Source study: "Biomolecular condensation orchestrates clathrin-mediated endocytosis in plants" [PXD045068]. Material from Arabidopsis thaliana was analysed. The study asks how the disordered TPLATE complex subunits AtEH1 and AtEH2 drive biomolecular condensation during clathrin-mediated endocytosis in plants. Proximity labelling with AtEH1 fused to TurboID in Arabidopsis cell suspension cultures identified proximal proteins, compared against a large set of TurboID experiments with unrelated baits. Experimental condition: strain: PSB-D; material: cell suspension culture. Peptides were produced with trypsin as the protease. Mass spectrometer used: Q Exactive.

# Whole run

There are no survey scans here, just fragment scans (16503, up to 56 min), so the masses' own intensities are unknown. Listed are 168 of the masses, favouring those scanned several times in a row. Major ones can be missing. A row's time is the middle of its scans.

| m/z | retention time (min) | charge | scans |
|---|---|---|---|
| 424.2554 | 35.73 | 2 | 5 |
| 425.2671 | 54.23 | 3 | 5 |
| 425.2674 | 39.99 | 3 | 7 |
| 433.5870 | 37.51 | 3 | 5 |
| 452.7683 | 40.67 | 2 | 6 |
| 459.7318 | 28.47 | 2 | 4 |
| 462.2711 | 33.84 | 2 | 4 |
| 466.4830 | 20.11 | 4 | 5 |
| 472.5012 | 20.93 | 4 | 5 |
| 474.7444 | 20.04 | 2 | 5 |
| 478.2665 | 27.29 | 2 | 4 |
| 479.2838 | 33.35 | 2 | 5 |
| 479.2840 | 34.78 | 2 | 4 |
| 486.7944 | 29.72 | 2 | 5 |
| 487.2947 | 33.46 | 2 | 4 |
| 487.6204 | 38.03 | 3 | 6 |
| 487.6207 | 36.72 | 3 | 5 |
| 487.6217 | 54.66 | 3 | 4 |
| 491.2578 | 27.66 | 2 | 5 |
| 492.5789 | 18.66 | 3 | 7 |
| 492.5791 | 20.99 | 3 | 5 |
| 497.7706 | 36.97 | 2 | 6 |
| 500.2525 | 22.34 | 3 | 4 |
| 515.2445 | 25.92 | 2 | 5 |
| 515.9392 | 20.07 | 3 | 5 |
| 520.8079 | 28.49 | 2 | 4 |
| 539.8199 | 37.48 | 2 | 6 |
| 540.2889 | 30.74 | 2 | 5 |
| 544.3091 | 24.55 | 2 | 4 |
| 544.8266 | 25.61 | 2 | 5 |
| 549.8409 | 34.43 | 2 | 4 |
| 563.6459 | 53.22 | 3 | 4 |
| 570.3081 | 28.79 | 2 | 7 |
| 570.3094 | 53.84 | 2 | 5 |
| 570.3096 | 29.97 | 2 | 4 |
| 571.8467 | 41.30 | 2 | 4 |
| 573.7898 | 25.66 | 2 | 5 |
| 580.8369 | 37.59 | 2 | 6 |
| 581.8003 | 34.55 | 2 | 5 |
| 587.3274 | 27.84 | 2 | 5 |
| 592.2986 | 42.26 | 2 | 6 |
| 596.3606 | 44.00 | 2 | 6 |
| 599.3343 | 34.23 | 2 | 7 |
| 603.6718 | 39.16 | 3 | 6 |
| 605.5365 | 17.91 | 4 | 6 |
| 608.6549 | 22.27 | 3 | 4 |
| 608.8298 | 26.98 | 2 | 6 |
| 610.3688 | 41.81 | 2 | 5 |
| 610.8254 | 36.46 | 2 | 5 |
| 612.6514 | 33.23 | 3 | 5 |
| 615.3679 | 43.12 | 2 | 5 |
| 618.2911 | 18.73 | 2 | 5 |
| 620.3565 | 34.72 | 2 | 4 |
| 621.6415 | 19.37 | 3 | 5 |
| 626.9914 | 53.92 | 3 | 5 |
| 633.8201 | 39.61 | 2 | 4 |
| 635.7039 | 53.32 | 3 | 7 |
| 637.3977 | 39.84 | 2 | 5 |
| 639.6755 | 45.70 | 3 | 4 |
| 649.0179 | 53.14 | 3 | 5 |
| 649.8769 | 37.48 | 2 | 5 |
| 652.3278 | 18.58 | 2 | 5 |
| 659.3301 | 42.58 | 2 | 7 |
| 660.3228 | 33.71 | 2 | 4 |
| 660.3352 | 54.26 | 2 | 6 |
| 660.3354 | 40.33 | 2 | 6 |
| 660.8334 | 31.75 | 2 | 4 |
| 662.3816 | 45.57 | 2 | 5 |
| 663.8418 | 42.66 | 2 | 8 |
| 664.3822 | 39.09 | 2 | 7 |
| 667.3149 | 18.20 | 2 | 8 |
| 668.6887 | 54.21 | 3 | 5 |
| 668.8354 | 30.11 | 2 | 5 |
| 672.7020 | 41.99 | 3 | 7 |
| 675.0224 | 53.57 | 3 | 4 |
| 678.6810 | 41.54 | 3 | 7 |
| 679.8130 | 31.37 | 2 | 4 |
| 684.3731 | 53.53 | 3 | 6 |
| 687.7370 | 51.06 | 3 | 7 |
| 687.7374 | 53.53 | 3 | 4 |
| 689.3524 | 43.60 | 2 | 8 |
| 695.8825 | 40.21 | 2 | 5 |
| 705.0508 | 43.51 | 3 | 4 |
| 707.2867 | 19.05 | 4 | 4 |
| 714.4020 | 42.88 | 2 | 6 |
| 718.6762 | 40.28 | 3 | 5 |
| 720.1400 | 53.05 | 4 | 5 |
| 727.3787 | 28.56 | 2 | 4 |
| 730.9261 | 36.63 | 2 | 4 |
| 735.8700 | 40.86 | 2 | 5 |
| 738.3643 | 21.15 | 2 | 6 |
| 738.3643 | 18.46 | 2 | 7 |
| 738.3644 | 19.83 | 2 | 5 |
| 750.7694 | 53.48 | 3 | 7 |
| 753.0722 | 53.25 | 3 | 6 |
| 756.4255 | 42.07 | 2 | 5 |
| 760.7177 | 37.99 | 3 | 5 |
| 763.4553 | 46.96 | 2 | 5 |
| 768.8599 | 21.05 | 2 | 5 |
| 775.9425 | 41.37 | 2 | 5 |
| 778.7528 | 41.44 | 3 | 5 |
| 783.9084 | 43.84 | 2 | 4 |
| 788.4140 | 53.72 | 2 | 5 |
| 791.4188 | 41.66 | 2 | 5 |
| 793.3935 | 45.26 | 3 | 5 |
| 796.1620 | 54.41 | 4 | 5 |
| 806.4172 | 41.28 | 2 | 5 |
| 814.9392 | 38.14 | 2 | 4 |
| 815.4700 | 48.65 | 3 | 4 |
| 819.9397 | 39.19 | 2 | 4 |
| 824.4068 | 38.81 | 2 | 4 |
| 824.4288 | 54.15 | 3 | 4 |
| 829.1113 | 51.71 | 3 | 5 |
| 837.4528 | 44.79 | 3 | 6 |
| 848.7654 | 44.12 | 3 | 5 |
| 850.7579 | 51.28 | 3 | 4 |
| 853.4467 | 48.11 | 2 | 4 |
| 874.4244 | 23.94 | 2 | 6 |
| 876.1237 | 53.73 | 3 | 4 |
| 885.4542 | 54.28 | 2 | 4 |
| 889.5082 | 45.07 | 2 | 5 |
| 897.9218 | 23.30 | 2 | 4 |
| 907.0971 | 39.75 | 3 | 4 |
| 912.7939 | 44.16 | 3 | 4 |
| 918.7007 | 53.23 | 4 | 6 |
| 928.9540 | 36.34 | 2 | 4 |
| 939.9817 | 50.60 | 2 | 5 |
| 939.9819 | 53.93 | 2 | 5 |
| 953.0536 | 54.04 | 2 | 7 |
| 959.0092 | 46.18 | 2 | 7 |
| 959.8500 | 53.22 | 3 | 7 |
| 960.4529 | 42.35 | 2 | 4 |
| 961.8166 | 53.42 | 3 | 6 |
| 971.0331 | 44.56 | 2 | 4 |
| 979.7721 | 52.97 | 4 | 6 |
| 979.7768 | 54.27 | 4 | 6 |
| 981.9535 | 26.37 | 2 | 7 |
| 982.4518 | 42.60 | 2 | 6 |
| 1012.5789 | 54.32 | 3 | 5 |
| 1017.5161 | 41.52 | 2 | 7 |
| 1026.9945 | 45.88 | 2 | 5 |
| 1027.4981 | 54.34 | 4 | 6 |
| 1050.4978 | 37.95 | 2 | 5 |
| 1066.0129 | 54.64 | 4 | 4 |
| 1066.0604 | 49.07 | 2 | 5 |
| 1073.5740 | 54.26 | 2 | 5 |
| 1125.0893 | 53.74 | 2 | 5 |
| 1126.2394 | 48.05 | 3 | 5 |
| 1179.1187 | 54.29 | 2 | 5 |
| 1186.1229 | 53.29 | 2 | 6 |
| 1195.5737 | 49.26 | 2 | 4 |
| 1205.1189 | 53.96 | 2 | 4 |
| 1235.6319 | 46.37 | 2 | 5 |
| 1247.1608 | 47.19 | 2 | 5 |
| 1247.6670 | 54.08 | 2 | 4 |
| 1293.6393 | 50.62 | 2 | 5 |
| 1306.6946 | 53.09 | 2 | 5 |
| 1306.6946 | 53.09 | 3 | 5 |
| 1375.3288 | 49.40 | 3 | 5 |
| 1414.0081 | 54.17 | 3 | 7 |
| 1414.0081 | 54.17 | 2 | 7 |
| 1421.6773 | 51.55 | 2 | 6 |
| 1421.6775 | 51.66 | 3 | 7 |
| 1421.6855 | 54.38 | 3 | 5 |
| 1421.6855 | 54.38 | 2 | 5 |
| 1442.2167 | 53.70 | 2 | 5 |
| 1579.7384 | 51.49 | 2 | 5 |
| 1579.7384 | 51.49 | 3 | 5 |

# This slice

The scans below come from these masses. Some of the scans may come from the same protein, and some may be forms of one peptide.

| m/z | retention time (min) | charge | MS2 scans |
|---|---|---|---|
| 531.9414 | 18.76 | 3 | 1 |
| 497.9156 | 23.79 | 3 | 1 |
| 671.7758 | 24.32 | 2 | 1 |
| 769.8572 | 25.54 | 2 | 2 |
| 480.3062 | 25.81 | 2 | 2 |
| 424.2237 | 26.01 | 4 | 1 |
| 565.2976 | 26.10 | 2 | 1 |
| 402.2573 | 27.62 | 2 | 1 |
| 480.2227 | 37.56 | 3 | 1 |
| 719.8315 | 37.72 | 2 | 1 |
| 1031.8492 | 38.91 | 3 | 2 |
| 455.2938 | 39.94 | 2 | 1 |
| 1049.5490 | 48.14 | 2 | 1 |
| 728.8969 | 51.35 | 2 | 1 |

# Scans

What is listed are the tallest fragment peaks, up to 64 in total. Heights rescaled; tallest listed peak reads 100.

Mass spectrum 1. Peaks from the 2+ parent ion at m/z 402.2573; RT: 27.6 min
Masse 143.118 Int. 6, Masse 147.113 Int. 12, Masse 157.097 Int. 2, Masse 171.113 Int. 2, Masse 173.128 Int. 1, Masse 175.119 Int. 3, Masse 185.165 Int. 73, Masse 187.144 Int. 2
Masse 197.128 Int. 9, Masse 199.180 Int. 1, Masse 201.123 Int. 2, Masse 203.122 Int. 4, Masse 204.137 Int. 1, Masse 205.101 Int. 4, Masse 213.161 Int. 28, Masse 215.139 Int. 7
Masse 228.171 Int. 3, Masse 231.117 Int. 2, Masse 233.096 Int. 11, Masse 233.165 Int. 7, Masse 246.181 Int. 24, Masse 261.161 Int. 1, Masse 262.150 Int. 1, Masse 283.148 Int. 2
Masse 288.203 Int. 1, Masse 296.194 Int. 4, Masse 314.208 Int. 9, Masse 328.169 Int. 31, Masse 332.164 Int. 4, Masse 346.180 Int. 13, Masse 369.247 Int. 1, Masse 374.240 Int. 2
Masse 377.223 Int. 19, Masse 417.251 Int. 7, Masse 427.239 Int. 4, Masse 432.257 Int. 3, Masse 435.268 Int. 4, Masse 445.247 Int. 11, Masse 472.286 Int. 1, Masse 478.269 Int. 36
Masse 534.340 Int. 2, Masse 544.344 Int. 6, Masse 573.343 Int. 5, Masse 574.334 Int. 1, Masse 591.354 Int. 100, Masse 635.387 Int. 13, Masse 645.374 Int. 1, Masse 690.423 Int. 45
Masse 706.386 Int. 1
Interpretation: IVITMVK 99%
Assigned peaks: 147.113 -> y1, 185.165 -> a2, 187.144 -> internal-IT-CO, 197.128 -> internal-IT-H2O, 203.122 -> internal-MV-CO, 205.101 -> internal-TM-CO, 213.161 -> b2, 215.139 -> internal-IT, 228.171 -> y2-H2O, 231.117 -> internal-MV, 233.096 -> internal-TM, 246.181 -> y2, 314.208 -> internal-VIT, 328.169 -> internal-ITM-H2O, 332.164 -> internal-TMV, 346.180 -> internal-ITM, 377.223 -> y3, 445.247 -> internal-VITM, 478.269 -> y4, 573.343 -> y5-H2O, 591.354 -> y5, 690.423 -> y6

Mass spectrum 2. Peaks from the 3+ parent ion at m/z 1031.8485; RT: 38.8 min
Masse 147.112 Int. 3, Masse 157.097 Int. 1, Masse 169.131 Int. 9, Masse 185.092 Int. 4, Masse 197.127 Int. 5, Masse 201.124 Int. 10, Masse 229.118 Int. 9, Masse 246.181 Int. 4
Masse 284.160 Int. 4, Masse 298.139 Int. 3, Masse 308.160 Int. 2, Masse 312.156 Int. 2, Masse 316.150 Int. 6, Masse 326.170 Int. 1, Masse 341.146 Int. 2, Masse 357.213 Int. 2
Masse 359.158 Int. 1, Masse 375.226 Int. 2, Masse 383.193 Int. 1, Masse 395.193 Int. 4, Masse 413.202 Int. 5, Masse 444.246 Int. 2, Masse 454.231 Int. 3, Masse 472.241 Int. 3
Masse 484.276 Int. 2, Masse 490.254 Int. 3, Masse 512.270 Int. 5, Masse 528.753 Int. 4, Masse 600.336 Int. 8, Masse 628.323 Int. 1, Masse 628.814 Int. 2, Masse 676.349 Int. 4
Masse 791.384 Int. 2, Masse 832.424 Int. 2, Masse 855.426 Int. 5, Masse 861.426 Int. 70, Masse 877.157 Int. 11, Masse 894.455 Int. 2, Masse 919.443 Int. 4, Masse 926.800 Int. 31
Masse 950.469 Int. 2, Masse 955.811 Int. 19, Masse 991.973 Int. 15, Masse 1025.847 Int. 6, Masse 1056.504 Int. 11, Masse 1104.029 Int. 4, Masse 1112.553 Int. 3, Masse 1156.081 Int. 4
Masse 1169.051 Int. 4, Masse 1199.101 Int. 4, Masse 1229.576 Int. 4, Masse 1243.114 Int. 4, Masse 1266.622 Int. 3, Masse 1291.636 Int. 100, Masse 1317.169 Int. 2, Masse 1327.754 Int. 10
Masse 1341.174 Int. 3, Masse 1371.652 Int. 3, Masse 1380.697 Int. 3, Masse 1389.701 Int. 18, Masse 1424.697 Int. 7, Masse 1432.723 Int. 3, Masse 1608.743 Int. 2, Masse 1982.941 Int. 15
Interpretation: DLSPVPSSSLKPTWNLDSLHQDSVDEVK 99%
Assigned peaks: 147.112 -> y1, 157.097 -> internal-SP-CO, 185.092 -> internal-SP, 197.127 -> internal-PV, 201.124 -> a2, 229.118 -> b2, 246.181 -> y2, 284.160 -> internal-SPV, 298.139 -> b3-H2O, 316.150 -> b3, 357.213 -> y3-H2O, 359.158 -> internal-PSSS, 375.226 -> y3, 395.193 -> b4-H2O, 413.202 -> b4, 472.241 -> y4-H2O, 484.276 -> a5, 490.254 -> y4, 512.270 -> b5, 528.753 -> y9++, 600.336 -> internal-PSSSLK, 628.814 -> y11++, 676.349 -> y6, 791.384 -> y7, 919.443 -> y8, 926.800 -> y25+++, 955.811 -> y26+++, 991.973 -> y17++, 1025.847 -> parent-H2O+++, 1056.504 -> y9, 1112.553 -> y19++, 1156.081 -> y20++, 1243.114 -> y22++, 1291.636 -> y23++, 1341.174 -> y24++, 1371.652 -> y12, 1380.697 -> y25-H2O++, 1389.701 -> y25++, 1424.697 -> b26++, 1982.941 -> y17

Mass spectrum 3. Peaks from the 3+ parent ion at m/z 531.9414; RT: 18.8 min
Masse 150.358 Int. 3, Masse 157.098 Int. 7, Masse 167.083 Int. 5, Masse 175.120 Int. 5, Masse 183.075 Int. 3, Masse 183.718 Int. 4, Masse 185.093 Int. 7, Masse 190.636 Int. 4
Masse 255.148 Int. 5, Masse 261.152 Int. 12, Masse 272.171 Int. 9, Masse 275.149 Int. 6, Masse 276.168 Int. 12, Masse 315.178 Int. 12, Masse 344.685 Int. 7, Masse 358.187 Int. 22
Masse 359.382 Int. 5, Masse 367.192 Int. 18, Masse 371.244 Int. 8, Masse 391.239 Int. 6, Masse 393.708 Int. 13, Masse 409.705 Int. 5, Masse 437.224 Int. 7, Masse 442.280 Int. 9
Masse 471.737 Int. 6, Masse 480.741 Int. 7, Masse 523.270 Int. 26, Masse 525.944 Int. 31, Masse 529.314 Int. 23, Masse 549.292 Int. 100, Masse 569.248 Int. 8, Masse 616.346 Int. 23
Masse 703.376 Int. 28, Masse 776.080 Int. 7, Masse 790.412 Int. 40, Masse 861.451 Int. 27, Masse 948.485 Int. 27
Interpretation: ASRPHPSASSSSAVPR 99%
Assigned peaks: 157.098 -> internal-PS-CO, 167.083 -> internal-PS-H2O, 175.120 -> y1, 185.093 -> internal-PS, 255.148 -> y2-NH3, 272.171 -> y2, 275.149 -> b5++, 315.178 -> b3, 358.187 -> b7-H2O++, 367.192 -> b7++, 371.244 -> y3, 393.708 -> b8-H2O++, 437.224 -> b9-H2O++, 442.280 -> y4, 480.741 -> b10-H2O++, 523.270 -> y11++, 525.944 -> parent-H2O+++, 529.314 -> y5, 549.292 -> b5, 616.346 -> y6, 703.376 -> y7, 790.412 -> y8, 861.451 -> y9, 948.485 -> y10

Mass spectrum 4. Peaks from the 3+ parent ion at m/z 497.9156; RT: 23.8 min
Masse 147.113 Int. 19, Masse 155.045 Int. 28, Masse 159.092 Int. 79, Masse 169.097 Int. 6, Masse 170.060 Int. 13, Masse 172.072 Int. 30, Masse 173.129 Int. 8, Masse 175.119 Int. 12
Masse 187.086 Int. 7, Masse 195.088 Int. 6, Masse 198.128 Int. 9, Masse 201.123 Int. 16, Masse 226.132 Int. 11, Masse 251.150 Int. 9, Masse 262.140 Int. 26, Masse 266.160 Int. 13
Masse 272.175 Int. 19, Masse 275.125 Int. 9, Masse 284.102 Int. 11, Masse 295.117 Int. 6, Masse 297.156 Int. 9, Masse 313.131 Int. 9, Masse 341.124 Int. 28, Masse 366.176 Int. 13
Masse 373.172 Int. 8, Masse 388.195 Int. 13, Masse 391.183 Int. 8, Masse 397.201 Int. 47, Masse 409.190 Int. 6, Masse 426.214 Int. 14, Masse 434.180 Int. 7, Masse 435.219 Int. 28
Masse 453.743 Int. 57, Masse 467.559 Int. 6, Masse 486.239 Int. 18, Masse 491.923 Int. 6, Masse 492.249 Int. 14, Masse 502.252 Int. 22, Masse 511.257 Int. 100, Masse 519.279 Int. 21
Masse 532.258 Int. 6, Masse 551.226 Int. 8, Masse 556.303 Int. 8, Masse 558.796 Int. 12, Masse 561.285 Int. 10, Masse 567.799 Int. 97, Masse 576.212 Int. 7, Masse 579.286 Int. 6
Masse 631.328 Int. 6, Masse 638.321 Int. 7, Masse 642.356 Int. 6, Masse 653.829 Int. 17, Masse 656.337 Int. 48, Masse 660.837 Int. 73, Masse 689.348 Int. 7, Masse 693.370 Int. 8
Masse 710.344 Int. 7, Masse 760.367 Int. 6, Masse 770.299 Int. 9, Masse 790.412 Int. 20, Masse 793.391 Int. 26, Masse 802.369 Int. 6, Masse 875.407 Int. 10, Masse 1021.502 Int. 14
Interpretation: GNWLDIHHKEDK 99%
Assigned peaks: 147.113 -> y1, 155.045 -> b2-NH3, 159.092 -> imm. W, 172.072 -> b2, 251.150 -> internal-IH, 262.140 -> y2, 266.160 -> internal-HK, 275.125 -> internal-HH, 341.124 -> b3-NH3, 366.176 -> internal-DIH, 373.172 -> y3-H2O, 388.195 -> y6-H2O++, 391.183 -> y3, 397.201 -> y6++, 453.743 -> y7++, 502.252 -> y4-NH3, 511.257 -> y8++, 519.279 -> y4, 558.796 -> y9-H2O++, 567.799 -> y9++, 638.321 -> y5-H2O, 656.337 -> y5, 660.837 -> y10++, 793.391 -> y6, 1021.502 -> y8

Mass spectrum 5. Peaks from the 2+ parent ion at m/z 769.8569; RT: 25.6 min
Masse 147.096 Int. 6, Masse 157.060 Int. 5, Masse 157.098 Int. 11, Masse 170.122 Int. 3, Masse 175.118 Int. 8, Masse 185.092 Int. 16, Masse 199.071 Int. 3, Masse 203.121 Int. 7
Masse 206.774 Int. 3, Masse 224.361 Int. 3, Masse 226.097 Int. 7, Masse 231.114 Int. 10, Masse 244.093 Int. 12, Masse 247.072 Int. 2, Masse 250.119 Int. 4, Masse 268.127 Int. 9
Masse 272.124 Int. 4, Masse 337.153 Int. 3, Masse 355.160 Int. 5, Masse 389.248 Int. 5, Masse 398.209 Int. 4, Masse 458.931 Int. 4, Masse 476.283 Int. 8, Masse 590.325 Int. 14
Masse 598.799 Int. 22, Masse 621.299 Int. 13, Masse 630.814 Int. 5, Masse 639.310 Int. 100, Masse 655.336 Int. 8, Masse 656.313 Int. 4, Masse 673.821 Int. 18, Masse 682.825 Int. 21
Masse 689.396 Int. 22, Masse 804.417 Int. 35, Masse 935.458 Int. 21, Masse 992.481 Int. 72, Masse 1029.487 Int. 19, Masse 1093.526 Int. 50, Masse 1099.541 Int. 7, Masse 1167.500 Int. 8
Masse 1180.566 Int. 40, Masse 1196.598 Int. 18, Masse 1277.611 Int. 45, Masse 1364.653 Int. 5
Interpretation: SSSPSTGMDVNSTLR 99%
Assigned peaks: 157.060 -> b2-H2O, 157.098 -> internal-SP-CO, 175.118 -> y1, 185.092 -> internal-SP, 244.093 -> b3-H2O, 247.072 -> internal-MD, 272.124 -> internal-SSP, 389.248 -> y3, 476.283 -> y4, 590.325 -> y5, 639.310 -> y12++, 673.821 -> y13-H2O++, 682.825 -> y13++, 689.396 -> y6, 804.417 -> y7, 935.458 -> y8, 992.481 -> y9, 1093.526 -> y10, 1180.566 -> y11, 1277.611 -> y12, 1364.653 -> y13

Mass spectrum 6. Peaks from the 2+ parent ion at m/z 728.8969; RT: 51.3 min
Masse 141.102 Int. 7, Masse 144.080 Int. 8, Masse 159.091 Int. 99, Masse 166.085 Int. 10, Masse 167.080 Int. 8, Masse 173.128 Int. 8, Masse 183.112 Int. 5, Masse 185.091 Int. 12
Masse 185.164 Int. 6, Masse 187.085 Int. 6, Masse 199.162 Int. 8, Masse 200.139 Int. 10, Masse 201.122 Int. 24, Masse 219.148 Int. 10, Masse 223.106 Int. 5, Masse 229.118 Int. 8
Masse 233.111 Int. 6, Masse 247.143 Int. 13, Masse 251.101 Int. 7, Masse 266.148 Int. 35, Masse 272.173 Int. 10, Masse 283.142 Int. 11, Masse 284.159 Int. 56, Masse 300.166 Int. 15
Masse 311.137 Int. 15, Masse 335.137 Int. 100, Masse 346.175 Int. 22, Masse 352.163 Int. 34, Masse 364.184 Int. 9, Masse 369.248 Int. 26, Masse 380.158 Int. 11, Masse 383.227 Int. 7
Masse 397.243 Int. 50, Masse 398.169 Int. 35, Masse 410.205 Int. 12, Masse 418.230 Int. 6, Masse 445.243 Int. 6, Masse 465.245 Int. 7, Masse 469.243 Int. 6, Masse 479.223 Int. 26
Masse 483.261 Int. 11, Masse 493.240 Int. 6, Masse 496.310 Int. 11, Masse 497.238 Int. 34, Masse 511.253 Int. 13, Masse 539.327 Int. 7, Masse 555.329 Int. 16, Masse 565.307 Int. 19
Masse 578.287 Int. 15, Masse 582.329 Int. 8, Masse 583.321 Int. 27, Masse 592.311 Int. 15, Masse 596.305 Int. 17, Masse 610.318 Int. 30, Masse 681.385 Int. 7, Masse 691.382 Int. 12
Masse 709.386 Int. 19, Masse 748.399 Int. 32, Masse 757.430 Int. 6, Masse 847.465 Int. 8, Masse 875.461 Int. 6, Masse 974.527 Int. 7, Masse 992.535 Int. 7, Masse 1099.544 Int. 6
Interpretation: LSYFVVPSVIWF 99%
Assigned peaks: 159.091 -> imm. W, 166.085 -> y1, 173.128 -> a2, 183.112 -> b2-H2O, 201.122 -> b2, 266.148 -> internal-VPS-H2O, 284.159 -> internal-VPS, 346.175 -> b3-H2O, 352.163 -> y2, 364.184 -> b3, 380.158 -> internal-SYF-H2O, 383.227 -> internal-VVPS, 397.243 -> internal-PSVI, 398.169 -> internal-SYF, 410.205 -> internal-YFV, 465.245 -> y3, 493.240 -> b4-H2O, 497.238 -> internal-SYFV, 511.253 -> b4, 583.321 -> internal-PSVIW, 592.311 -> b5-H2O, 610.318 -> b5, 691.382 -> b6-H2O, 709.386 -> b6, 748.399 -> y6, 847.465 -> y7, 875.461 -> b8-H2O, 974.527 -> b9-H2O, 992.535 -> b9

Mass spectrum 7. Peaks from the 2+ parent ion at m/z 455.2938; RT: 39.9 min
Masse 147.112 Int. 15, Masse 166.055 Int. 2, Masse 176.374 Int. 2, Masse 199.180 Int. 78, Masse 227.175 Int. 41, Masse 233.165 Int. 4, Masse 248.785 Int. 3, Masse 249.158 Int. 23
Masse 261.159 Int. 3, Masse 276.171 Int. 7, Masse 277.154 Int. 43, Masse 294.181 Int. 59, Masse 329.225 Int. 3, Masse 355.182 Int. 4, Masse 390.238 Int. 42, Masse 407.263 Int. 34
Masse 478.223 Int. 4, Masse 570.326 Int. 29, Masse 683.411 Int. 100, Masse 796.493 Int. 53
Interpretation: ILLYIFK 99%
Assigned peaks: 147.112 -> y1, 199.180 -> a2, 227.175 -> b2, 233.165 -> internal-IF-CO, 261.159 -> internal-IF, 276.171 -> y2-H2O, 277.154 -> y2-NH3, 294.181 -> y2, 390.238 -> y3-NH3, 407.263 -> y3, 570.326 -> y4, 683.411 -> y5, 796.493 -> y6

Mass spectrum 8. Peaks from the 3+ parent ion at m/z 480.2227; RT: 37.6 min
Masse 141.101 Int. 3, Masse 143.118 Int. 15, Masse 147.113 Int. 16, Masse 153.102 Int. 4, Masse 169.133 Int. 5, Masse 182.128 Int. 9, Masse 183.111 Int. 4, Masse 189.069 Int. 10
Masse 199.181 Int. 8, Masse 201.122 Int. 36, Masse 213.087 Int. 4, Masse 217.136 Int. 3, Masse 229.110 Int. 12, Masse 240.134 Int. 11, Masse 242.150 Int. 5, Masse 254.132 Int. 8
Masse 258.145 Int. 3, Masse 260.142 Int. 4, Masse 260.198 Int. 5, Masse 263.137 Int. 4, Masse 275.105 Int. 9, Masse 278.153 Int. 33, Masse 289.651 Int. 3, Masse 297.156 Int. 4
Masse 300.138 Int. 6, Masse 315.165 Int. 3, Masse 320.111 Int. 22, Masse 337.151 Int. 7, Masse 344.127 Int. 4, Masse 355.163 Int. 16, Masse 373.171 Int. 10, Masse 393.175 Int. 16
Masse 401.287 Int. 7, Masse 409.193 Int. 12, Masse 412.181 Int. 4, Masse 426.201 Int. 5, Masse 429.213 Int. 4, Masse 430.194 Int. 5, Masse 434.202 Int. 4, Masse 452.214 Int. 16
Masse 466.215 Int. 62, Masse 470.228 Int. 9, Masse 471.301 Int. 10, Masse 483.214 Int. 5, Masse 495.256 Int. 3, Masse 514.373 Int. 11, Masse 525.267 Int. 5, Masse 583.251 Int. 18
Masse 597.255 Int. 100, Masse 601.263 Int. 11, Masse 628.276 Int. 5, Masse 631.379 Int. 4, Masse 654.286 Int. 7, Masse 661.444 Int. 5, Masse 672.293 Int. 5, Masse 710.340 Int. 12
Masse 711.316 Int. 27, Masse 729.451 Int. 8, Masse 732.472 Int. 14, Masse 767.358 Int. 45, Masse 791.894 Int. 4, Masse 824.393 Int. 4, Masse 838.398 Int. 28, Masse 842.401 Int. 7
Interpretation: EKDPMAGIMGMMK 99%
Assigned peaks: 147.113 -> y1, 189.069 -> internal-MG, 213.087 -> internal-DP, 240.134 -> b2-H2O, 242.150 -> internal-AGI, 258.145 -> b2, 260.142 -> y2-H2O, 278.153 -> y2, 300.138 -> internal-PMA, 320.111 -> internal-MGM, 344.127 -> internal-DPM, 355.163 -> b3-H2O, 373.171 -> b3, 409.193 -> y3, 452.214 -> b4-H2O, 466.215 -> y4, 470.228 -> b4, 583.251 -> b5-H2O, 597.255 -> y5, 601.263 -> b5, 654.286 -> b6-H2O, 672.293 -> b6, 710.340 -> y6, 711.316 -> b7-H2O, 767.358 -> y7, 824.393 -> b8-H2O, 838.398 -> y8, 842.401 -> b8

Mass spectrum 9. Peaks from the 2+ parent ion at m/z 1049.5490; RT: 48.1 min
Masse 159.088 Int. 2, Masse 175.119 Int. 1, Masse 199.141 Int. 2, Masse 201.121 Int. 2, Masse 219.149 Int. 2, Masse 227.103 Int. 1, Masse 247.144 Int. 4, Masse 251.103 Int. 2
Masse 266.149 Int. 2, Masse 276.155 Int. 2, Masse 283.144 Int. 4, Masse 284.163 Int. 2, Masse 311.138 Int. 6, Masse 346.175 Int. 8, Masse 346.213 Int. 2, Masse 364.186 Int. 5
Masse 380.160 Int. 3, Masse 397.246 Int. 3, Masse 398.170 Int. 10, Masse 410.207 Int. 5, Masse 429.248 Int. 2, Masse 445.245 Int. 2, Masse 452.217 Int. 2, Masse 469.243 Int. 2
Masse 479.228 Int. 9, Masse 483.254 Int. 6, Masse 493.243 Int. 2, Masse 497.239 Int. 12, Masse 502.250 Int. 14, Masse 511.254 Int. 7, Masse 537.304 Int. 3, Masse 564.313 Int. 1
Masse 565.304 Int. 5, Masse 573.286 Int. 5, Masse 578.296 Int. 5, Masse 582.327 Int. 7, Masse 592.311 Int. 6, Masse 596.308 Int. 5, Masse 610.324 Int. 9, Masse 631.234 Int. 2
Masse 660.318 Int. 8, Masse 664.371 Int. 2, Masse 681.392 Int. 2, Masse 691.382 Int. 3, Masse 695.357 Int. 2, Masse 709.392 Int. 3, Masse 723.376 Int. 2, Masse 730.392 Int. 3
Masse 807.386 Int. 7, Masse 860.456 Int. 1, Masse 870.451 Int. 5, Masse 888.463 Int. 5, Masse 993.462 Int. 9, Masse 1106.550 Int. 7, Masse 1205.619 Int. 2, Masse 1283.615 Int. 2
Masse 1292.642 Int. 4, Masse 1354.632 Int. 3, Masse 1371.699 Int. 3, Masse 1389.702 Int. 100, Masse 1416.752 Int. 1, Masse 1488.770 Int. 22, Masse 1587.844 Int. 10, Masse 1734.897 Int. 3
Against scan 6, the neutral mass is about 641.30 Da heavier. Shared peaks include that scan's b2, b3, b4, b5 and b6. Shifted by that mass: that scan's y1 to 807.386 (y7 here), y2 to 993.462 (y8 here), y3 to 1106.550 (y9 here), y6 to 1389.702 (y12 here), y7 to 1488.770 (y13 here).
Interpretation: LSYFVVPSVIWFSAPEEK 99%
Assigned peaks: 201.121 -> b2, 219.149 -> internal-FV-CO, 227.103 -> internal-PE, 247.144 -> internal-FV, 251.103 -> internal-SY, 276.155 -> y2, 283.144 -> internal-YF-CO, 311.138 -> internal-YF, 346.175 -> b3-H2O, 346.213 -> internal-FVV, 364.186 -> b3, 380.160 -> internal-SYF-H2O, 397.246 -> internal-PSVI, 398.170 -> internal-SYF, 410.207 -> internal-YFV, 493.243 -> b4-H2O, 497.239 -> internal-SYFV, 502.250 -> y4, 511.254 -> b4, 573.286 -> y5, 582.327 -> a5, 592.311 -> b5-H2O, 610.324 -> b5, 660.318 -> y6, 681.392 -> a6, 691.382 -> b6-H2O, 695.357 -> y12++, 709.392 -> b6, 730.392 -> internal-PSVIWF, 807.386 -> y7, 993.462 -> y8, 1106.550 -> y9, 1205.619 -> y10, 1292.642 -> y11, 1371.699 -> y12-H2O, 1389.702 -> y12, 1488.770 -> y13, 1587.844 -> y14, 1734.897 -> y15

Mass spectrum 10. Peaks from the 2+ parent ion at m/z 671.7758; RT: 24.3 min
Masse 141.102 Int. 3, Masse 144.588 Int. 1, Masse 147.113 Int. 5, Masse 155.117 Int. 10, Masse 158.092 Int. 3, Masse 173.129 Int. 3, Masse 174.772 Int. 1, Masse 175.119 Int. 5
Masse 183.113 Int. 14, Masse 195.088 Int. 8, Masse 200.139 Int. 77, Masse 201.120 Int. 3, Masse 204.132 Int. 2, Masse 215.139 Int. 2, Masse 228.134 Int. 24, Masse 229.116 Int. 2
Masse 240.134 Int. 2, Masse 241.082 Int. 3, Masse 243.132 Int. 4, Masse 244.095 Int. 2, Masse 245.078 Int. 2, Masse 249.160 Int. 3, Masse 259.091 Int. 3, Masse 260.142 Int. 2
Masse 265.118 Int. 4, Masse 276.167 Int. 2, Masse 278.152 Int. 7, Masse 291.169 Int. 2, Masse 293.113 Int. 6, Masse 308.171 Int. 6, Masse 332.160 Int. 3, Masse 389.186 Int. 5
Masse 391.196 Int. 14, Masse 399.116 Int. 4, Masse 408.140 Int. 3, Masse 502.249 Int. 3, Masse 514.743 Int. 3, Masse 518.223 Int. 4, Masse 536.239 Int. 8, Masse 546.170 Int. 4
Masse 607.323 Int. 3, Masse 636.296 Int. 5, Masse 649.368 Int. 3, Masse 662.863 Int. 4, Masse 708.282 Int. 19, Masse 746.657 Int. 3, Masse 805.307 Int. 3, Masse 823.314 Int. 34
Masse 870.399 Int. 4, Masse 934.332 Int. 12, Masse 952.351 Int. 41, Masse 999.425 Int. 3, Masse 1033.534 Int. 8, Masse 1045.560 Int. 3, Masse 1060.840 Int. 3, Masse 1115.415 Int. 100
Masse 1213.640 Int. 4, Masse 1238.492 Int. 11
Interpretation: NLYEDGDEEMK 99%
Assigned peaks: 147.113 -> y1, 200.139 -> a2, 228.134 -> b2, 241.082 -> internal-EE-H2O, 245.078 -> internal-ED, 259.091 -> internal-EE, 260.142 -> y2-H2O, 265.118 -> internal-YE-CO, 278.152 -> y2, 293.113 -> internal-YE, 389.186 -> y3-H2O, 391.196 -> b3, 408.140 -> internal-YED, 518.223 -> y4-H2O, 536.239 -> y4, 708.282 -> y6, 805.307 -> y7-H2O, 823.314 -> y7, 934.332 -> y8-H2O, 952.351 -> y8, 1115.415 -> y9

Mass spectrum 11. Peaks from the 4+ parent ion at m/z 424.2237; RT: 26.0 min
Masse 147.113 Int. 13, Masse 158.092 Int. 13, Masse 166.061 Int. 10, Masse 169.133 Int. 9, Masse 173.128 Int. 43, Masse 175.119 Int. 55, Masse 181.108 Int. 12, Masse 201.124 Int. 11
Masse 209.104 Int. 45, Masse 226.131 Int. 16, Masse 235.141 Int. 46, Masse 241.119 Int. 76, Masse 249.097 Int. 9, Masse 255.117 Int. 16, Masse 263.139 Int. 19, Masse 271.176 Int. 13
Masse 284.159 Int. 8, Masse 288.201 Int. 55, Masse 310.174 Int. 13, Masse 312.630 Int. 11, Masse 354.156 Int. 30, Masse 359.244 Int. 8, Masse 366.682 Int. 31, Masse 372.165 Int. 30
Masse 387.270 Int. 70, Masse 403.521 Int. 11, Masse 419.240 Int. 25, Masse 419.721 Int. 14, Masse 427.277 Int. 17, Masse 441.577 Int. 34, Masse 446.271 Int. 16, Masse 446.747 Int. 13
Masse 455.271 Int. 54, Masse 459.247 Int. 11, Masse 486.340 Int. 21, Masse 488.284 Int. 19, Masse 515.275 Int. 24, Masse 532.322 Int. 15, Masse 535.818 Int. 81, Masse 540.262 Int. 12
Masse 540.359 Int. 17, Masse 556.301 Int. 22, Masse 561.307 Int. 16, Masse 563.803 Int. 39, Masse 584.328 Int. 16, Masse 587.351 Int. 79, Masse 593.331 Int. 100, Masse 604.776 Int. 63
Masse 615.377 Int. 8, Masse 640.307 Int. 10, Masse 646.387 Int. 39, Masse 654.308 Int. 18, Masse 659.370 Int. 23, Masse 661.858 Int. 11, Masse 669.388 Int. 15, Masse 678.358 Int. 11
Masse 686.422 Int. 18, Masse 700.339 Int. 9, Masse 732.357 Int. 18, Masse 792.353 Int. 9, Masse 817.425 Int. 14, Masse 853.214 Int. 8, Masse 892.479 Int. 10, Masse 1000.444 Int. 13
Interpretation: HAYHDGRLEEVVLR 99%
Assigned peaks: 158.092 -> y1-NH3, 175.119 -> y1, 181.108 -> a2, 209.104 -> b2, 255.117 -> b4++, 271.176 -> y2-NH3, 288.201 -> y2, 312.630 -> b5++, 354.156 -> b3-H2O, 372.165 -> b3, 387.270 -> y3, 403.521 -> b10+++, 419.721 -> parent-H2O++++, 441.577 -> y11+++, 486.340 -> y4, 535.818 -> y9++, 540.262 -> b9++, 584.328 -> y10-H2O++, 593.331 -> y10++, 604.776 -> b10++, 615.377 -> y5, 654.308 -> b11++, 661.858 -> y11++

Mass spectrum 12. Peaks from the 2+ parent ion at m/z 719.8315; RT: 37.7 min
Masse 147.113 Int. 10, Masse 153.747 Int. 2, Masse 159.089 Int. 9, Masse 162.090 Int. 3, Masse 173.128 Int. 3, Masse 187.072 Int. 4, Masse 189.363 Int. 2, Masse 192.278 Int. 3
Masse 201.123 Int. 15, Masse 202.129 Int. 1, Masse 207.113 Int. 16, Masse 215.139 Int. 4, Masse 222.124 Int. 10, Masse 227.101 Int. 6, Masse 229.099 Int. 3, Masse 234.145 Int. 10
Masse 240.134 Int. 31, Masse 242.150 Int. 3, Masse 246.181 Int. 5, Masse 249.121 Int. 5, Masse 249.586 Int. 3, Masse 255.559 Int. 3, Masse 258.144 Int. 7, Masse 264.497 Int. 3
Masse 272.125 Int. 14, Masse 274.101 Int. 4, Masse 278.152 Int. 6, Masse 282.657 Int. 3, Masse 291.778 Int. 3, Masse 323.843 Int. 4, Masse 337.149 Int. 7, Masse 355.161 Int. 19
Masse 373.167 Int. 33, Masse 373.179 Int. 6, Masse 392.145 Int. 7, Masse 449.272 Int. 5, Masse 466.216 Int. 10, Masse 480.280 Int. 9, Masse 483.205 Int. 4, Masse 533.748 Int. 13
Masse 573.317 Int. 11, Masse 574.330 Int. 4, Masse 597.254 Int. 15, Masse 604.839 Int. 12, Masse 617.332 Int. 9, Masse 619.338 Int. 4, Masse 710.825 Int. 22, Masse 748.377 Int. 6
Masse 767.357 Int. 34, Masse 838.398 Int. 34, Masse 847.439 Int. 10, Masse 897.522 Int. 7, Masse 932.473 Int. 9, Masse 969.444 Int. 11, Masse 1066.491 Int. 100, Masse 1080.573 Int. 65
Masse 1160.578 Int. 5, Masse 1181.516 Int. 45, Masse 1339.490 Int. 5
Same neutral mass as scan 8, in a different charge state and at about the same time. Recurring here: scan 8's b2, b3, y1, y2, y4, y5, y7 and y8.
Interpretation: EKDPMAGIMGMMK 99%
Assigned peaks: 147.113 -> y1, 229.099 -> internal-PM, 240.134 -> b2-H2O, 242.150 -> internal-AGI, 258.144 -> b2, 278.152 -> y2, 355.161 -> b3-H2O, 373.167 -> b3, 466.216 -> y4, 533.748 -> y10++, 597.254 -> y5, 710.825 -> parent-H2O++, 767.357 -> y7, 838.398 -> y8, 969.444 -> y9, 1066.491 -> y10, 1181.516 -> y11

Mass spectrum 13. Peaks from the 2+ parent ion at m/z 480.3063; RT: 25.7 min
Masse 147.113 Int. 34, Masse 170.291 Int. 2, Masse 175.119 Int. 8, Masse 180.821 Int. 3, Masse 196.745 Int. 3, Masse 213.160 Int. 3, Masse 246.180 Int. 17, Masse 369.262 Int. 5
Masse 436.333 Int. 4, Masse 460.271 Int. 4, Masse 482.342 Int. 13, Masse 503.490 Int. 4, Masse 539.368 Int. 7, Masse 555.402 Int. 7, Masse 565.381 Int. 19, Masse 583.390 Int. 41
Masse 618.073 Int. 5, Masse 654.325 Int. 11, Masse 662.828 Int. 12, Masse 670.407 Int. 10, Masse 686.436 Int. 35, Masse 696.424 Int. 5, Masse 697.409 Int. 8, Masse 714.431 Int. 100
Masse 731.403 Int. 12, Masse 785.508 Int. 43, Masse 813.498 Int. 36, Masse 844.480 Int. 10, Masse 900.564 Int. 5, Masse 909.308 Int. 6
Against scan 1, the neutral mass is about 156.10 Da heavier. Shared peaks include scan 1's y1 and y2. Moved by the same mass: scan 1's b2 to 369.262 (b3 here).
Interpretation: RIVITMVK 99%
Assigned peaks: 147.113 -> y1, 213.160 -> internal-IV, 246.180 -> y2, 369.262 -> b3, 482.342 -> b4, 565.381 -> b5-H2O, 583.390 -> b5, 686.436 -> a6, 696.424 -> b6-H2O, 697.409 -> b6-NH3, 714.431 -> b6, 785.508 -> a7, 813.498 -> b7

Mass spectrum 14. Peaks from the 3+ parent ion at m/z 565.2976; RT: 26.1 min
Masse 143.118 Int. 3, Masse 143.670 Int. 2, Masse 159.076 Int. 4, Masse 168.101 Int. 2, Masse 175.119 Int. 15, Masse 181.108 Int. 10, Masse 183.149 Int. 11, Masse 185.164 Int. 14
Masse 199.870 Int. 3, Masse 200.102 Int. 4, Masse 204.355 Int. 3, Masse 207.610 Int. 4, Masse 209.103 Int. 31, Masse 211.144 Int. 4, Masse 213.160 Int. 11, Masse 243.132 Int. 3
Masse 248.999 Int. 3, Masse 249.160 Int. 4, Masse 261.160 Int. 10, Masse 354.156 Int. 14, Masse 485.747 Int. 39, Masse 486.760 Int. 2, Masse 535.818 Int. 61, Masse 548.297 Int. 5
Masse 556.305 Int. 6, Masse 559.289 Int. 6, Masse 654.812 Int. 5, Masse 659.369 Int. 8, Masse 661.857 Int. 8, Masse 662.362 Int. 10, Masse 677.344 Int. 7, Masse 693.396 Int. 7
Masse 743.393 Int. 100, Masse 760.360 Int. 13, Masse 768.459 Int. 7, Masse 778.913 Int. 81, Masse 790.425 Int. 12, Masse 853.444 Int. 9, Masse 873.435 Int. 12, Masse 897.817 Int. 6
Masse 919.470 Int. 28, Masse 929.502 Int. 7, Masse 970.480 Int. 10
The same neutral mass as scan 11, at another charge and at about the same time. Recurring here: that scan's b2, y1, y9++ and y11++.
Interpretation: HAYHDGRLEEVVLR 90%
Assigned peaks: 175.119 -> y1, 181.108 -> a2, 185.164 -> internal-VL-CO, 209.103 -> b2, 213.160 -> internal-VL, 243.132 -> internal-LE, 354.156 -> b3-H2O, 535.818 -> y9++, 559.289 -> parent-H2O+++, 661.857 -> y11++, 662.362 -> y11++ isotope, 743.393 -> y12++, 778.913 -> y13++

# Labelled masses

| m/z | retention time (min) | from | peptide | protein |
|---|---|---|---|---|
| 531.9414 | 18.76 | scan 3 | ASRPHPSASSSSAVPR | At3g63550 |
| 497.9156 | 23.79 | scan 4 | GNWLDIHHKEDK | Calcyclin-binding protein (F4I4Q9) |
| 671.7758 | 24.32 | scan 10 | NLYEDGDEEMK | Calcyclin-binding protein (F4I4Q9) |
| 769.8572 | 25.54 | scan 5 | SSSPSTGMDVNSTLR | At3g63550 |
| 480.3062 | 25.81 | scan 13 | RIVITMVK | Calcyclin-binding protein (F4I4Q9) |
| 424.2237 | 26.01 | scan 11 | HAYHDGRLEEVVLR | At3g63550 |
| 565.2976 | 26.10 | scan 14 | HAYHDGRLEEVVLR | At3g63550 |
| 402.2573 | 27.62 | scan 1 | IVITMVK | Calcyclin-binding protein (F4I4Q9) |
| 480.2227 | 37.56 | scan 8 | EKDPMAGIMGMMK | Calcyclin-binding protein (F4I4Q9) |
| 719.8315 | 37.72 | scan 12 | EKDPMAGIMGMMK | Calcyclin-binding protein (F4I4Q9) |
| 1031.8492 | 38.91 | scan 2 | DLSPVPSSSLKPTWNLDSLHQDSVDEVK | At3g63550 |
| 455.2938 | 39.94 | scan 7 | ILLYIFK | Eukaryotic translation initiation factor 3 subunit L (Q8H152) |
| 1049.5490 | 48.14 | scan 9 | LSYFVVPSVIWFSAPEEK | At3g63550 |
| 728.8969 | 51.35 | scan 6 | LSYFVVPSVIWF | At3g63550 |

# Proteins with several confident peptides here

- Scans 1, 4, 8, 10, 12 and 13: 5 peptides of Calcyclin-binding protein (At1g30070, F4I4Q9). These scans cover residues 147-154, 158-169 and 184-207 of its 229 residues.
- Scans 2, 3, 5, 6, 9, 11 and 14: 6 peptides of Putative RING-type E3 ubiquitin transferase C3H69 (At3g63550, E0X9N4). These scans cover residues 56-71, 93-120, 236-250, 258-275 and 311-324 of its 350 residues.